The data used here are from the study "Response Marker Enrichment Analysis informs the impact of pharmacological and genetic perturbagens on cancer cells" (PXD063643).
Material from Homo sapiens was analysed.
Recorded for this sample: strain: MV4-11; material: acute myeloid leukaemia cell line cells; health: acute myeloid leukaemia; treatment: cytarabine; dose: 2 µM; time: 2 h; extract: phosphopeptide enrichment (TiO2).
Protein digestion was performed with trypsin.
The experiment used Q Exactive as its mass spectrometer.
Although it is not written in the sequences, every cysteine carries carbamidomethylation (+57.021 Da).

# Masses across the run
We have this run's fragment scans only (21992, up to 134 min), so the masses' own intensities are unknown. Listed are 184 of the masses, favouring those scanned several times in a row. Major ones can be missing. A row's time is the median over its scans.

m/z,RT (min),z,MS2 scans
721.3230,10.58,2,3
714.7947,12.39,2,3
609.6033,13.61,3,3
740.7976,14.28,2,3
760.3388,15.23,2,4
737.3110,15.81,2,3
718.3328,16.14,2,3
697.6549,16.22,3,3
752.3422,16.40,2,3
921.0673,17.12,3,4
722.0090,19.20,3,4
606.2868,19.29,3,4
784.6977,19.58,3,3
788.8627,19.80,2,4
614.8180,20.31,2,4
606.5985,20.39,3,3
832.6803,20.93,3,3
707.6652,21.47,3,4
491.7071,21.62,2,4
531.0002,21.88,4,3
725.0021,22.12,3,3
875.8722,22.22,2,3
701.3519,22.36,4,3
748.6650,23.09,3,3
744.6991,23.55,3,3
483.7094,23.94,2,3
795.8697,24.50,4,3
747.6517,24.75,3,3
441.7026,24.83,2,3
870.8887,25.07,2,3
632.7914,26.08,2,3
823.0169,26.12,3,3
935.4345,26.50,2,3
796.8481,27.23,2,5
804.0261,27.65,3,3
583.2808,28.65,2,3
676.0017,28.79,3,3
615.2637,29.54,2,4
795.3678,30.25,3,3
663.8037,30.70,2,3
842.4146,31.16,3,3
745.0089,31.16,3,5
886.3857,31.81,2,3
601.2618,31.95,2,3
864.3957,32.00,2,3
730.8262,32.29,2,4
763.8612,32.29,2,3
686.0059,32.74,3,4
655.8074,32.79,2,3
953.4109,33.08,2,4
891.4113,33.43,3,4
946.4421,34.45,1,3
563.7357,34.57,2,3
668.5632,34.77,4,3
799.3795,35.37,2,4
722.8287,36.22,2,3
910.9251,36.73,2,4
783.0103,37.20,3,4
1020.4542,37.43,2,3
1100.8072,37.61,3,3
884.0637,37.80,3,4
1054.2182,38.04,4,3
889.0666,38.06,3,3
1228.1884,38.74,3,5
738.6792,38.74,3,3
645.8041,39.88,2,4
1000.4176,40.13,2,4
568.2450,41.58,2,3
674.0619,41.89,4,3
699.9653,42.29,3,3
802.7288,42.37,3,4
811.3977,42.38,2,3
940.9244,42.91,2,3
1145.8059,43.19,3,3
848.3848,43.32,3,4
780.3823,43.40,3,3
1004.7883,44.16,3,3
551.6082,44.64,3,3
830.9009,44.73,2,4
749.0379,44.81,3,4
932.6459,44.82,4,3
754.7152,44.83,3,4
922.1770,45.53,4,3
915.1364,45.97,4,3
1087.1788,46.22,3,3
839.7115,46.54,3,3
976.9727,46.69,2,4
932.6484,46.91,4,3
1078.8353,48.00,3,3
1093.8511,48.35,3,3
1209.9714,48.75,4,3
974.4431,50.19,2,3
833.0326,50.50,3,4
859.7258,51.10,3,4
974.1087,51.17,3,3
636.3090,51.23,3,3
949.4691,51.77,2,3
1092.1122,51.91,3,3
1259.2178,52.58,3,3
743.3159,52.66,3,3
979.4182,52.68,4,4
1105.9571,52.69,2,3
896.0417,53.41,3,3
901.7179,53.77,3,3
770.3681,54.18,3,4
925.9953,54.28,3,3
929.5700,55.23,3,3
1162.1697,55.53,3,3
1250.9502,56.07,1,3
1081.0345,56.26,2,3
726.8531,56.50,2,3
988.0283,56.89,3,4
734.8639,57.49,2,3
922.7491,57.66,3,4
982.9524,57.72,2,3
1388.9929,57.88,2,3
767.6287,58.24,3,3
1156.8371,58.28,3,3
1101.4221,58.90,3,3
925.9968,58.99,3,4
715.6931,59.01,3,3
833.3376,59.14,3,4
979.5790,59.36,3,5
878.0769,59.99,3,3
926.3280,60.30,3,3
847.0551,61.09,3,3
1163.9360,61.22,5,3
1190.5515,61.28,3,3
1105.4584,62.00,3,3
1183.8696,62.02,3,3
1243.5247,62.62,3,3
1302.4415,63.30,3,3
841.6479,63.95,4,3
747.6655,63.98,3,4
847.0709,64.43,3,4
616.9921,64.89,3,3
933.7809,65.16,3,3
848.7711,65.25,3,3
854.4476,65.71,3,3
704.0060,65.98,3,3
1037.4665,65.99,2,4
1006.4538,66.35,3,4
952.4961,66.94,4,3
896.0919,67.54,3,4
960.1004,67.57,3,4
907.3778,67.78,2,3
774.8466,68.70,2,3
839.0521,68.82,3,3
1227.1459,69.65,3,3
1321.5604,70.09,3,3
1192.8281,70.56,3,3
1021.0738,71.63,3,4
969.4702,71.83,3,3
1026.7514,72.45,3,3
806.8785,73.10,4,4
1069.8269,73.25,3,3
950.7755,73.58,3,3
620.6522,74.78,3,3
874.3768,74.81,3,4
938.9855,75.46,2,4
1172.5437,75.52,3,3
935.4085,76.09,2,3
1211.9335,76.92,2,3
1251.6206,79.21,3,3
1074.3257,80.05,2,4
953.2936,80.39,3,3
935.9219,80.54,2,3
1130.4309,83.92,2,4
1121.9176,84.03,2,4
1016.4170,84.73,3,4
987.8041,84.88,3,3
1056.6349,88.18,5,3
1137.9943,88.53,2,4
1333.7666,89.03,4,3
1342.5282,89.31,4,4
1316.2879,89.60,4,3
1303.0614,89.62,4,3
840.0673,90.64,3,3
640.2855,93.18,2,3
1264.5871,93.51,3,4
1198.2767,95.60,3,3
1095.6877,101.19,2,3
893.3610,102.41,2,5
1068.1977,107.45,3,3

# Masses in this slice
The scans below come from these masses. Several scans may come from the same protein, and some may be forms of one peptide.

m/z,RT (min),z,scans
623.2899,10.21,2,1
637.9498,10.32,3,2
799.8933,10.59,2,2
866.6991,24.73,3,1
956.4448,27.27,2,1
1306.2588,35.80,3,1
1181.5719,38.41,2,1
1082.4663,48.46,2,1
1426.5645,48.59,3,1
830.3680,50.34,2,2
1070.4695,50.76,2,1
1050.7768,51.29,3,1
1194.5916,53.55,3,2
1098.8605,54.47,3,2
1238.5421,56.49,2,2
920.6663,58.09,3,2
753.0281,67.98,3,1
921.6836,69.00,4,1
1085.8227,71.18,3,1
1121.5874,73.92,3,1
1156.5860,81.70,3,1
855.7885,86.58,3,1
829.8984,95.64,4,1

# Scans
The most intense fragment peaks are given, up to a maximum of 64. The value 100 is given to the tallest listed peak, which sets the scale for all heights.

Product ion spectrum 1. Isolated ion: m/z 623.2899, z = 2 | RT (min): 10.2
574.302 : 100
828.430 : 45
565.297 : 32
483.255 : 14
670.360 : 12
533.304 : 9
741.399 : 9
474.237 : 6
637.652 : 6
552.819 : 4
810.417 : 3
Matched peaks:
  533.304 y(5)
  670.360 y(6)
  741.399 y(7)
  828.430 y(8)
  810.417 y(8)-H2O
  474.237 y(9)-H2O²⁺
  574.302 precursor-H3PO4²⁺
Assignment: S[Phospho]LHSAHSLASR (0.99)

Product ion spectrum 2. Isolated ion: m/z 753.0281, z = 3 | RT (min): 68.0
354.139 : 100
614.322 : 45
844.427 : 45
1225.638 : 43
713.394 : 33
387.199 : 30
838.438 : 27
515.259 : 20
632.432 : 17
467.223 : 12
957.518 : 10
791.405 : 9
Matched peaks:
  387.199 y(3)
  515.259 y(4)
  614.322 y(5)
  713.394 y(6)
  844.427 y(7)
  957.518 y(8)
  1225.638 y(11)
  354.139 b(3)
  467.223 b(4)
Assignment: [Gln->pyro-Glu]-QQNLPTVTS[Phospho]PGNLMVVQPDR (0.75); alternatively [Gln->pyro-Glu]-QQNLPT[Phospho]VTSPGNLMVVQPDR (0.05); alternatively [Gln->pyro-Glu]-QQNLPTVT[Phospho]SPGNLMVVQPDR (0.05)
Positional isomers that this scan does not fully resolve.

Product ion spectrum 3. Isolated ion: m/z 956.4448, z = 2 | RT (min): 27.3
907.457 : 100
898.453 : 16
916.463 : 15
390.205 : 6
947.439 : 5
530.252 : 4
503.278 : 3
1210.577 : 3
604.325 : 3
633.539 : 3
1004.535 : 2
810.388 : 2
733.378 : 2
Matched peaks:
  390.205 y(4)
  503.278 y(5)
  604.325 y(6)
  733.378 y(7)
  1004.535 y(10)
  810.388 b(8)-H3PO4
  1210.577 b(12)-H3PO4
  907.457 precursor-H3PO4²⁺
  947.439 precursor-H2O²⁺
Assignment: ASQSRPNS[Phospho]SALETLGGEK (0.30); alternatively ASQS[Phospho]RPNSSALETLGGEK (0.30); alternatively AS[Phospho]QSRPNSSALETLGGEK (0.25)
Positional isomers that this scan does not fully resolve.

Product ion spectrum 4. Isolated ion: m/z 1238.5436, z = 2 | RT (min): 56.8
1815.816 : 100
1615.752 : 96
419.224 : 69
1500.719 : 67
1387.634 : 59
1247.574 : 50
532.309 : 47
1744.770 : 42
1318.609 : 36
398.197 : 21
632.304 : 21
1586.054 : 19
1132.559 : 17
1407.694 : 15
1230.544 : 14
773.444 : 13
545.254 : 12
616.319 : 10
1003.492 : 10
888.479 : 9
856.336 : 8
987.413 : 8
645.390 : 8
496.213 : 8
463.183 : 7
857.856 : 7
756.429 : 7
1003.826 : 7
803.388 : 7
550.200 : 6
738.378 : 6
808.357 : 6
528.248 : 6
Matched peaks:
  419.224 y(4)
  532.309 y(5)
  645.390 y(6)
  773.444 y(7)
  888.479 y(8)
  1003.492 y(9)
  1132.559 y(10)
  1247.574 y(11)
  1318.609 y(12)
  756.429 y(7)-NH3
  1230.544 y(11)-NH3
  1387.634 y(13)-H3PO4
  1500.719 y(14)-H3PO4
  1615.752 y(15)-H3PO4
  1744.770 y(16)-H3PO4
  1815.816 y(17)-H3PO4
  398.197 b(4)-H2O
  616.319 b(6)-H2O
  463.183 int FAED
Assignment: SQLSFAEDIS[Phospho]ADEDDQILSQGK (0.99)

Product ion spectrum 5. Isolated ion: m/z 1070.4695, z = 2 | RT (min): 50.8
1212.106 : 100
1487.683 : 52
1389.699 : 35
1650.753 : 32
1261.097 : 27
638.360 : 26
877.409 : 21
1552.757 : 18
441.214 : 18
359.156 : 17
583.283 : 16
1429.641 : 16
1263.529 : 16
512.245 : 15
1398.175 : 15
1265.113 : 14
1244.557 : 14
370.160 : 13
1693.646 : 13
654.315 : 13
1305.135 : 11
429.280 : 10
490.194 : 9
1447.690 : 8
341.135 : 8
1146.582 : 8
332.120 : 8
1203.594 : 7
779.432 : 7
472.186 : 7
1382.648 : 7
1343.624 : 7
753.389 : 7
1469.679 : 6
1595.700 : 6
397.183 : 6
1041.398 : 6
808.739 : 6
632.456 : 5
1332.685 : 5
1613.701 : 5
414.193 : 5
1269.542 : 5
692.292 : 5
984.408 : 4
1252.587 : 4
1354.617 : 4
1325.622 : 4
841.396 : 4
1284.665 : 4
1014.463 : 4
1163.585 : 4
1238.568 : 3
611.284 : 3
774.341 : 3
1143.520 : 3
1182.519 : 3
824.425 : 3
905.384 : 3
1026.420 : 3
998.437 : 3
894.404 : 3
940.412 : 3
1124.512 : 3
Matched peaks:
  877.409 y(8)
  1014.463 y(9)
  1143.520 y(10)
  1244.557 y(11)
  1343.624 y(12)
  1487.683 y(14)
  1650.753 y(15)
  359.156 b(4)
  490.194 b(5)
  1263.529 b(12)
  779.432 y(8)-H3PO4
  1146.582 y(11)-H3PO4
  1325.622 y(12)-H2O
  1332.685 y(13)-H3PO4
  1389.699 y(14)-H3PO4
  1469.679 y(14)-H2O
  1552.757 y(15)-H3PO4
  472.186 b(5)-H2O
  1613.701 b(16)-H3PO4
  1693.646 b(16)-H2O
Assignment: SAAEMYGSVTEHPS[Phospho]PSPLLS (0.75); alternatively SAAEMYGSVTEHPSPS[Phospho]PLLS (0.20)
Positional isomers that this scan does not fully resolve.

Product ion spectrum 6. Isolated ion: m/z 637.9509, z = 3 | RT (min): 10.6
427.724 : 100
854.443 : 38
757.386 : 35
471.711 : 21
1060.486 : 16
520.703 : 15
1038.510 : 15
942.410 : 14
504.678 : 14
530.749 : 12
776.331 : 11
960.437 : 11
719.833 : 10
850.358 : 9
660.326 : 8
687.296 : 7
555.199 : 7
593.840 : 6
Matched peaks:
  660.326 y(6)
  757.386 y(7)
  854.443 y(8)
  427.724 y(8)²⁺
  1038.510 y(10)
  776.331 b(8)-H3PO4
  960.437 b(10)-H3PO4
  520.703 b(10)-H2O²⁺
Assignment: RPDHSGGS[Phospho]PSPPTSEPAR (0.40); alternatively RPDHSGGSPS[Phospho]PPTSEPAR (0.10); alternatively RPDHS[Phospho]GGSPSPPTSEPAR (0.05)
Positional isomers that this scan does not fully resolve.

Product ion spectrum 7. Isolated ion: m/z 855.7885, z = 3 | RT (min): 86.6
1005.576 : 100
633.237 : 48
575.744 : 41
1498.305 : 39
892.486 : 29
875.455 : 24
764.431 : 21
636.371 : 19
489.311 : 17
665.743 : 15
Matched peaks:
  489.311 y(4)
  636.371 y(5)
  764.431 y(6)
  892.486 y(7)
  1005.576 y(8)
  875.455 y(7)-NH3
Assignment: AALSS[Phospho]QQQQQLALLLQQFQTLK (0.30); alternatively AALS[Phospho]SQQQQQLALLLQQFQTLK (0.30)
Positional isomers that this scan does not fully resolve.

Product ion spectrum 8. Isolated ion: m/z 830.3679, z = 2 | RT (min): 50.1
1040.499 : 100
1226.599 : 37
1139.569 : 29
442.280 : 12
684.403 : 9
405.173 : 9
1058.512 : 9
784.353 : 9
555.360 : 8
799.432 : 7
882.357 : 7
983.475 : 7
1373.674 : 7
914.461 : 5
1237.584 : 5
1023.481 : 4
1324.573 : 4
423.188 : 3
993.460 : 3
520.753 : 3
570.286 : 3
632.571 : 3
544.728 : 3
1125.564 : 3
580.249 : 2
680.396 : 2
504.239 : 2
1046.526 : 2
Matched peaks:
  442.280 y(4)
  555.360 y(5)
  684.403 y(6)
  799.432 y(7)
  914.461 y(8)
  1324.573 y(12)
  423.188 b(4)
  983.475 y(9)-H3PO4
  1040.499 y(10)-H3PO4
  520.753 y(10)-H3PO4²⁺
  1139.569 y(11)-H3PO4
  570.286 y(11)-H3PO4²⁺
  1226.599 y(12)-H3PO4
  1373.674 y(13)-H3PO4
  405.173 b(4)-H2O
  504.239 b(5)-H2O
Assignment: TSFSVGS[Phospho]DDELGPIR (0.99)

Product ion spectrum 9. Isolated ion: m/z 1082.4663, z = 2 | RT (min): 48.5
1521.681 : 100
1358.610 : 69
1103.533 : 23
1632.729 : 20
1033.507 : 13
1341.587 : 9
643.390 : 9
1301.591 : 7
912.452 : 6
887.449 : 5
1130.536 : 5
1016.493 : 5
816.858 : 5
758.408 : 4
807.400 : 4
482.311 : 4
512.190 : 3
Matched peaks:
  643.390 y(7)
  758.408 y(8)
  887.449 y(9)
  1016.493 y(10)
  1103.533 y(11)
  1301.591 y(13)-H3PO4
  1358.610 y(14)-H3PO4
  1521.681 y(15)-H3PO4
Assignment: TMALQYGS[Phospho]ESEEDAALAAAR (0.85)

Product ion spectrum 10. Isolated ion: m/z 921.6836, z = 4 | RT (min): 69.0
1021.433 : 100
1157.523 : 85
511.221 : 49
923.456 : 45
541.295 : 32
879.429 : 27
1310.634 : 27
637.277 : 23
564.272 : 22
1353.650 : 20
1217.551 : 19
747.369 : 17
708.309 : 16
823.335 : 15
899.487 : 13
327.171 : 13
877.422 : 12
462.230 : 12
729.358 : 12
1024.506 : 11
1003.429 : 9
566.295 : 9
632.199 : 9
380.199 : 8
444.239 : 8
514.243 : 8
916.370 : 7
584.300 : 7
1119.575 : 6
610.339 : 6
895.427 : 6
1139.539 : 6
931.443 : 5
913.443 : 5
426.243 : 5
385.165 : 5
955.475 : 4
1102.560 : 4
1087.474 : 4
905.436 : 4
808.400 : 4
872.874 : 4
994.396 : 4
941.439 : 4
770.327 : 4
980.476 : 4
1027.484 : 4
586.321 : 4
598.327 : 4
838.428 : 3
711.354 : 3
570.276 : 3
Matched peaks:
  637.277 y(5)
  708.309 y(6)
  823.335 y(7)
  1021.433 y(9)
  511.221 y(9)²⁺
  1217.551 y(11)
  584.300 b(7)
  747.369 b(8)
  931.443 b(10)
  1310.634 b(14)
  610.339 y(6)-H3PO4
  923.456 y(9)-H3PO4
  1003.429 y(9)-H2O
  462.230 y(9)-H3PO4²⁺
  1119.575 y(11)-H3PO4
  566.295 b(7)-H2O
  729.358 b(8)-H2O
  913.443 b(10)-H2O
Assignment: GGATPLSYPSPGPQPPGPSWTATFDPVPTDAPTS[Phospho]PR (0.80); alternatively GGATPLSYPSPGPQPPGPSWTATFDPVPTDAPT[Phospho]SPR (0.10)
Positional isomers that this scan does not fully resolve.

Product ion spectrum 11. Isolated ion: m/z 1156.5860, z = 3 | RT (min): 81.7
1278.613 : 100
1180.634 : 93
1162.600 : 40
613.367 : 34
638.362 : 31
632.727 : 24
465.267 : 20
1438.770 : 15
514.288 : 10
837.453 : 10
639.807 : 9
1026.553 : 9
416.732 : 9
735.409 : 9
Matched peaks:
  613.367 y(5)
  1278.613 y(11)
  639.807 y(11)²⁺
  638.362 b(6)
  735.409 b(7)
  416.732 b(8)²⁺
  465.267 b(9)²⁺
  1026.553 b(10)
  1438.770 b(14)
  1180.634 y(11)-H3PO4
Assignment: ALRPEAPPPPPPAFSFQEFLPSLNSS[Phospho]PLDIR (0.60); alternatively ALRPEAPPPPPPAFSFQEFLPSLNS[Phospho]SPLDIR (0.15); alternatively ALRPEAPPPPPPAFSFQEFLPS[Phospho]LNSSPLDIR (0.10)
Positional isomers that this scan does not fully resolve.

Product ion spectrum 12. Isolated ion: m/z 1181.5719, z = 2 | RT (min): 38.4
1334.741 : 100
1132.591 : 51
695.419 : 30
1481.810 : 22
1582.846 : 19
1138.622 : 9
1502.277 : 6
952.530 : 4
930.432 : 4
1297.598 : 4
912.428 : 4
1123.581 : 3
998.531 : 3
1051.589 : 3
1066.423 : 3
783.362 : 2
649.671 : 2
Matched peaks:
  695.419 y(6)
  1051.589 y(9)
  1138.622 y(10)
  1334.741 y(12)
  1481.810 y(13)
  1582.846 y(14)
  998.531 y(19)²⁺
  783.362 b(9)-H3PO4
  930.432 b(10)-H3PO4
  1132.591 precursor-H3PO4²⁺
Assignment: AQS[Phospho]SPASATFPVSVQEPPTKPR (0.65); alternatively AQSS[Phospho]PASATFPVSVQEPPTKPR (0.15)
Positional isomers that this scan does not fully resolve.

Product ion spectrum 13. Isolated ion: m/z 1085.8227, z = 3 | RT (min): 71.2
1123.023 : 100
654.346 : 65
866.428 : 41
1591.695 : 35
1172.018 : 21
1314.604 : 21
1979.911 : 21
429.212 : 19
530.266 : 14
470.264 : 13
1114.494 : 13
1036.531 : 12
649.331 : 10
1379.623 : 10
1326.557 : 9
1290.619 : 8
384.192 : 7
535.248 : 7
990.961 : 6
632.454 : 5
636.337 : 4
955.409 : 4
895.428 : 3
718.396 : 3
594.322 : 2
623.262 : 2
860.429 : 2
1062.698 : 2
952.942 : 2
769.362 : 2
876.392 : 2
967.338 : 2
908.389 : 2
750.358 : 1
Matched peaks:
  470.264 y(4)
  654.346 y(6)
  769.362 y(7)
  866.428 y(8)
  1036.531 y(10)
  1172.018 y(23)²⁺
  429.212 b(4)
  530.266 b(5)
  636.337 y(6)-H2O
  1290.619 y(13)-H3PO4
  1979.911 y(20)-H3PO4
  1114.494 y(22)-H2O²⁺
  1123.023 y(23)-H3PO4²⁺
  1314.604 y(28)-H3PO4²⁺
  895.428 b(10)-H2O
  535.248 int PPAPGD
Assignment: [Acetyl]-AALMTPGTGAPPAPGDFSGEGS[Phospho]QGLPDPSPEPK (0.70); alternatively [Acetyl]-AALMTPGTGAPPAPGDFS[Phospho]GEGSQGLPDPSPEPK (0.20)
Positional isomers that this scan does not fully resolve.

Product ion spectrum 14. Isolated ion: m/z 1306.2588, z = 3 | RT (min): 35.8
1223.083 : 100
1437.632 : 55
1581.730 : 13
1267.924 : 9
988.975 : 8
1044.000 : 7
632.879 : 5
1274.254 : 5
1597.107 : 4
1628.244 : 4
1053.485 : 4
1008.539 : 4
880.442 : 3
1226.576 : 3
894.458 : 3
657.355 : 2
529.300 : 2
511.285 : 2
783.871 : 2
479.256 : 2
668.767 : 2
Matched peaks: none made
Assignment: unidentified

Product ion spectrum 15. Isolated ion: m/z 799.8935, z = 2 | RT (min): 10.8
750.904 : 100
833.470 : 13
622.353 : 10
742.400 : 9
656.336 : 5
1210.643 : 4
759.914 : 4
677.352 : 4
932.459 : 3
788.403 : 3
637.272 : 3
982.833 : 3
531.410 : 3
Matched peaks:
  677.352 b(6)
  833.470 b(7)
  750.904 precursor-H3PO4²⁺
Assignment: IVS[Phospho]AILRAPS[Phospho]AQGR (0.60)

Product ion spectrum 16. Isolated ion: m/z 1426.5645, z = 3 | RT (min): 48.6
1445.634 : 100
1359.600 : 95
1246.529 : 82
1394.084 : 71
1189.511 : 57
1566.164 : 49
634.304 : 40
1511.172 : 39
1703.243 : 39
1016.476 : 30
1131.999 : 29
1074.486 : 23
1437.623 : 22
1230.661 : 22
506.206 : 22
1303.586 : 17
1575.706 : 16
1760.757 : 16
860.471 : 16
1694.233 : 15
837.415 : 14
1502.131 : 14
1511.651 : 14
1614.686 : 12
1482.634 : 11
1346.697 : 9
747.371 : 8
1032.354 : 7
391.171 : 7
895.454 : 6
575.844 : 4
Matched peaks:
  506.206 y(4)
  634.304 y(5)
  860.471 y(7)
  1230.661 y(10)
  837.415 y(14)²⁺
  1016.476 y(17)²⁺
  1246.529 y(21)²⁺
  1359.600 y(23)²⁺
  1445.634 y(25)²⁺
  1566.164 y(27)-NH3²⁺
  1032.354 b(11)-H3PO4
Assignment: MES[Phospho]EGGADDSAEEGDLLDDDDNEDRGDDQLELIKDDEK (0.45); alternatively MESEGGADDS[Phospho]AEEGDLLDDDDNEDRGDDQLELIKDDEK (0.40)
Positional isomers that this scan does not fully resolve.

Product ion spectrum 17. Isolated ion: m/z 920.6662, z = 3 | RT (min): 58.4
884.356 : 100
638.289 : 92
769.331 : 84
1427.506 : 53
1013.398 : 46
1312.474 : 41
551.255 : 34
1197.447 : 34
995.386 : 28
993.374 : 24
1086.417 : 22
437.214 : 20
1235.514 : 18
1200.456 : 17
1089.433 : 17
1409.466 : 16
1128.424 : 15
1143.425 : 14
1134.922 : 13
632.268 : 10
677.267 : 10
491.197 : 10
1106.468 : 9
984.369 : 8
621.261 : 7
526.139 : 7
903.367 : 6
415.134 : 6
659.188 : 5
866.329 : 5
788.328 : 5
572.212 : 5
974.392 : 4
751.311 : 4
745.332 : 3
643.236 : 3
Matched peaks: none made
Assignment: unknown

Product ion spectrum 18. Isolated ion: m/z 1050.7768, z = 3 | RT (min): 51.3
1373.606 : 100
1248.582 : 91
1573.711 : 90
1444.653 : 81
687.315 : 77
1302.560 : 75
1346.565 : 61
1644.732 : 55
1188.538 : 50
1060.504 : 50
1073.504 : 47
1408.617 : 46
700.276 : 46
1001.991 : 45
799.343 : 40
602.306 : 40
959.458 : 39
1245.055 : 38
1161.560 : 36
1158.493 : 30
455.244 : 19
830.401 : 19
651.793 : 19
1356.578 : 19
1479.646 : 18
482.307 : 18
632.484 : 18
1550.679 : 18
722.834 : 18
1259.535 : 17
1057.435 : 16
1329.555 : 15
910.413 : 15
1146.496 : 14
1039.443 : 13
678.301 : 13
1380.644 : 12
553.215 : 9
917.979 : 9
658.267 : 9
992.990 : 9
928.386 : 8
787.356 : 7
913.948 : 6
Matched peaks:
  553.215 y(4)
  700.276 y(5)
  799.343 y(6)
  928.386 y(7)
  1057.435 y(8)
  1158.493 y(9)
  1259.535 y(10)
  1346.565 y(11)
  1073.504 b(9)
  1188.538 b(10)
  1302.560 b(11)
  651.793 b(11)²⁺
  1373.606 b(12)
  687.315 b(12)²⁺
  1444.653 b(13)
  722.834 b(13)²⁺
  1573.711 b(14)
  787.356 b(14)²⁺
  1644.732 b(15)
  1356.578 b(24)²⁺
  455.244 y(4)-H3PO4
  602.306 y(5)-H3PO4
  830.401 y(7)-H3PO4
  959.458 y(8)-H3PO4
  1039.443 y(8)-H2O
  1060.504 y(9)-H3PO4
  1161.560 y(10)-H3PO4
  1248.582 y(11)-H3PO4
  1329.555 y(11)-NH3
  1408.617 y(12)-H3PO4
  1479.646 y(13)-H3PO4
  678.301 b(12)-H2O²⁺
Assignment: NIIEATHMYDNAAEACSTTEEVFNS[Phospho]PR (0.99)

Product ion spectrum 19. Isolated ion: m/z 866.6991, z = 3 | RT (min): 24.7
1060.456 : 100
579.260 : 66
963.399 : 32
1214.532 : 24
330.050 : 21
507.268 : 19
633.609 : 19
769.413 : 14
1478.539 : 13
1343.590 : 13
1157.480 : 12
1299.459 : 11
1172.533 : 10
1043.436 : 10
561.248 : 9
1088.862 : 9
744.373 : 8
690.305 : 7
Matched peaks:
  690.305 y(6)
  963.399 y(9)
  1060.456 y(10)
  579.260 y(11)²⁺
  1214.532 y(12)
  507.268 b(6)
  1043.436 y(10)-NH3
  744.373 b(9)-H3PO4
  1343.590 b(16)-H3PO4
Assignment: AAGLGHPAS[Phospho]PGGSEDGPPGSEEEDAAR (0.80); alternatively AAGLGHPASPGGS[Phospho]EDGPPGSEEEDAAR (0.10)
Positional isomers that this scan does not fully resolve.

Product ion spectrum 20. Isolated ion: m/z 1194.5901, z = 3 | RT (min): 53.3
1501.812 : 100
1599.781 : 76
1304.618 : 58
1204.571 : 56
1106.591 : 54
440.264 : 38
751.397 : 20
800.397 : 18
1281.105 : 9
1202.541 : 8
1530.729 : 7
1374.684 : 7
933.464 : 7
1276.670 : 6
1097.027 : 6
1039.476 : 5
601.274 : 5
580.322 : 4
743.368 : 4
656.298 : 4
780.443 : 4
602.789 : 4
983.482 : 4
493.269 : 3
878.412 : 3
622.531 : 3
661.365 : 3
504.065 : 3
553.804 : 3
Matched peaks:
  440.264 y(4)
  878.412 y(8)
  1204.571 y(11)
  602.789 y(11)²⁺
  1374.684 y(13)
  1599.781 y(15)
  800.397 y(15)²⁺
  1039.476 b(10)
  1304.618 b(13)
  580.322 y(6)-H3PO4
  780.443 y(8)-H3PO4
  1106.591 y(11)-H3PO4
  553.804 y(11)-H3PO4²⁺
  743.368 y(14)-NH3²⁺
  1501.812 y(15)-H3PO4
  751.397 y(15)-H3PO4²⁺
  933.464 b(19)-H2O²⁺
  983.482 b(20)-NH3²⁺
Assignment: VSGEEELHTGPPAPQGPLSVPQGLPTQSLAS[Phospho]PPAR (0.55)

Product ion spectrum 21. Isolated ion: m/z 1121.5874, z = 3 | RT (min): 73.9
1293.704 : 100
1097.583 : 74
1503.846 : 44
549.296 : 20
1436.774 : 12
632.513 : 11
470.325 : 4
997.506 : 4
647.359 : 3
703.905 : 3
Matched peaks:
  470.325 y(4)
  1097.583 y(10)
  549.296 y(10)²⁺
  1293.704 y(12)
  647.359 y(12)²⁺
  703.905 y(13)²⁺
  1503.846 y(14)
  997.506 b(9)
  1436.774 b(13)-H3PO4
Assignment: STEPELIQVKS[Phospho]ELPLDPLPVPTEEGNPLLK (0.35); alternatively S[Phospho]TEPELIQVKSELPLDPLPVPTEEGNPLLK (0.15); alternatively ST[Phospho]EPELIQVKSELPLDPLPVPTEEGNPLLK (0.10)
Positional isomers that this scan does not fully resolve.

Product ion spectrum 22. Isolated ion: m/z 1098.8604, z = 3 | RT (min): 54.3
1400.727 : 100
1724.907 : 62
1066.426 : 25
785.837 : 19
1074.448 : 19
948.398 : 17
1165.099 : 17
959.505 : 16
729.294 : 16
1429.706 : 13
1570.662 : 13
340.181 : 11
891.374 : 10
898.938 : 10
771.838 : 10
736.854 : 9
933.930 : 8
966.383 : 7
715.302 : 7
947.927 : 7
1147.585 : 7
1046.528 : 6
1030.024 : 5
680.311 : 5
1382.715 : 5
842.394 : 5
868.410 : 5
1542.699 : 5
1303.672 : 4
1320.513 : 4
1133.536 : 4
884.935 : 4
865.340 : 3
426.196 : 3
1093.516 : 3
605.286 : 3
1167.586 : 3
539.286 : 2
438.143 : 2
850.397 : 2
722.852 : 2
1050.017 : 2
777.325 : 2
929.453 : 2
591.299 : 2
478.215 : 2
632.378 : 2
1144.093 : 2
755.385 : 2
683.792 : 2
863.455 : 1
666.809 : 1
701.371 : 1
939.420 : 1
Matched peaks:
  478.215 y(4)
  591.299 y(5)
  959.505 y(9)
  1046.528 y(10)
  1147.585 y(11)
  1303.672 y(13)
  1400.727 y(14)
  1724.907 y(17)
  1165.099 y(22)²⁺
  865.340 b(7)
  966.383 b(8)
  1320.513 b(11)
  729.294 b(12)²⁺
  1570.662 b(13)
  785.837 b(13)²⁺
  947.927 b(16)²⁺
  1382.715 y(14)-H2O
  868.410 b(8)-H3PO4
  680.311 b(12)-H3PO4²⁺
  736.854 b(13)-H3PO4²⁺
  777.325 b(13)-NH3²⁺
  842.394 b(15)-H3PO4²⁺
  898.938 b(16)-H3PO4²⁺
  939.420 b(16)-NH3²⁺
  539.286 int PGVTSP
  605.286 int PPCHL
Assignment: RNS[Phospho]PMAQTPPCHLPNIPGVTSPGTLIEDSK (0.85)

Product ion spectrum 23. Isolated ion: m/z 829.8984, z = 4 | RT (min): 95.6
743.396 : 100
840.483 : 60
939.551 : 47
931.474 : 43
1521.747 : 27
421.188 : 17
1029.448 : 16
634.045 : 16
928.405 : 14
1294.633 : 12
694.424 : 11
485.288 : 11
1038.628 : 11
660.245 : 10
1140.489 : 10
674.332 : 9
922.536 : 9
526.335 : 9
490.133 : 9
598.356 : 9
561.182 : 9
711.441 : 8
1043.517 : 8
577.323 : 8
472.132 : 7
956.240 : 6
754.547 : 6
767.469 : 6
Matched peaks:
  577.323 y(5)
  421.188 y(7)²⁺
  928.405 y(8)
  1029.448 y(9)
  598.356 b(6)
  711.441 b(7)
  840.483 b(8)
  939.551 b(9)
  1038.628 b(10)
  743.396 y(7)-H3PO4
  931.474 y(9)-H3PO4
  1140.489 y(10)-NH3
  1521.747 y(14)-H3PO4
  922.536 b(9)-NH3
Assignment: ATLQALLEVVASDDGDVLDSFQTSPS[Phospho]TESLK (0.55); alternatively ATLQALLEVVASDDGDVLDSFQTSPSTES[Phospho]LK (0.20); alternatively ATLQALLEVVASDDGDVLDSFQTSPST[Phospho]ESLK (0.10)
Positional isomers that this scan does not fully resolve.

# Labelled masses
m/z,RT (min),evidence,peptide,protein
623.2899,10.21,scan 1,S[Phospho]LHSAHSLASR,SEC16A
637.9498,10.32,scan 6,RPDHSGGS[Phospho]PSPPTSEPAR (only a guess),"SNIP1, if the peptide is right"
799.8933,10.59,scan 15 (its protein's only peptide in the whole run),IVS[Phospho]AILRAPS[Phospho]AQGR (uncertain),"OR1P1, if the peptide is right (rests on one peptide)"
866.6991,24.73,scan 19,AAGLGHPAS[Phospho]PGGSEDGPPGSEEEDAAR (site uncertain),ARID3A
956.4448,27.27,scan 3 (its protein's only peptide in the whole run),ASQSRPNS[Phospho]SALETLGGEK (site uncertain),STK10 (rests on one peptide)
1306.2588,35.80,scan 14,no label,-
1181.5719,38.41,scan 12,AQS[Phospho]SPASATFPVSVQEPPTKPR (site uncertain),HDAC4
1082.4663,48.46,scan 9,TMALQYGS[Phospho]ESEEDAALAAAR,PBRM1
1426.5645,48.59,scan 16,MES[Phospho]EGGADDSAEEGDLLDDDDNEDRGDDQLELIKDDEK (site uncertain),HNRNPC
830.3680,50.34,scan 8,TSFSVGS[Phospho]DDELGPIR,ARHGAP35
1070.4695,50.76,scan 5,SAAEMYGSVTEHPS[Phospho]PSPLLS (site uncertain),HNRNPC
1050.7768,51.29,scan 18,NIIEATHMYDNAAEACSTTEEVFNS[Phospho]PR,ARHGAP35
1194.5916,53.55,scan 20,VSGEEELHTGPPAPQGPLSVPQGLPTQSLAS[Phospho]PPAR (uncertain),"PPP6R1, if the peptide is right"
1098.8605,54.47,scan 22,RNS[Phospho]PMAQTPPCHLPNIPGVTSPGTLIEDSK,EIF4EBP2
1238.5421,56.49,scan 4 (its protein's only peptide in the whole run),SQLSFAEDIS[Phospho]ADEDDQILSQGK,RRP1B (rests on one peptide)
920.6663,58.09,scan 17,no label,-
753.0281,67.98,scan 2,[Gln->pyro-Glu]-QQNLPTVTS[Phospho]PGNLMVVQPDR (site uncertain),PIK3AP1
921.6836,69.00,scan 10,GGATPLSYPSPGPQPPGPSWTATFDPVPTDAPTS[Phospho]PR (site uncertain),PPP6R1
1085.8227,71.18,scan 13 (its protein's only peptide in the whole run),[Acetyl]-AALMTPGTGAPPAPGDFSGEGS[Phospho]QGLPDPSPEPK (site uncertain),TYMP (rests on one peptide)
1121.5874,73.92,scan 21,STEPELIQVKS[Phospho]ELPLDPLPVPTEEGNPLLK (only a guess),"SLC1A5, if the peptide is right"
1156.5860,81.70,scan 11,ALRPEAPPPPPPAFSFQEFLPSLNSS[Phospho]PLDIR (site uncertain),GMIP
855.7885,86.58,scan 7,AALSS[Phospho]QQQQQLALLLQQFQTLK (only a guess),"GIGYF2, if the peptide is right"
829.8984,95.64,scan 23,ATLQALLEVVASDDGDVLDSFQTSPS[Phospho]TESLK (site uncertain),ARHGAP4

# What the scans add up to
- Scans 5 and 16: 2 peptides of Heterogeneous nuclear ribonucleoproteins C1/C2 (HNRNPC, P07910). These scans cover residues 100-119 and 251-288 of its 306 residues.
- Scans 8 and 18: 2 peptides of Rho GTPase-activating protein 35 (ARHGAP35, Q9NRY4). These scans cover residues 946-972 and 1173-1187 of its 1499 residues.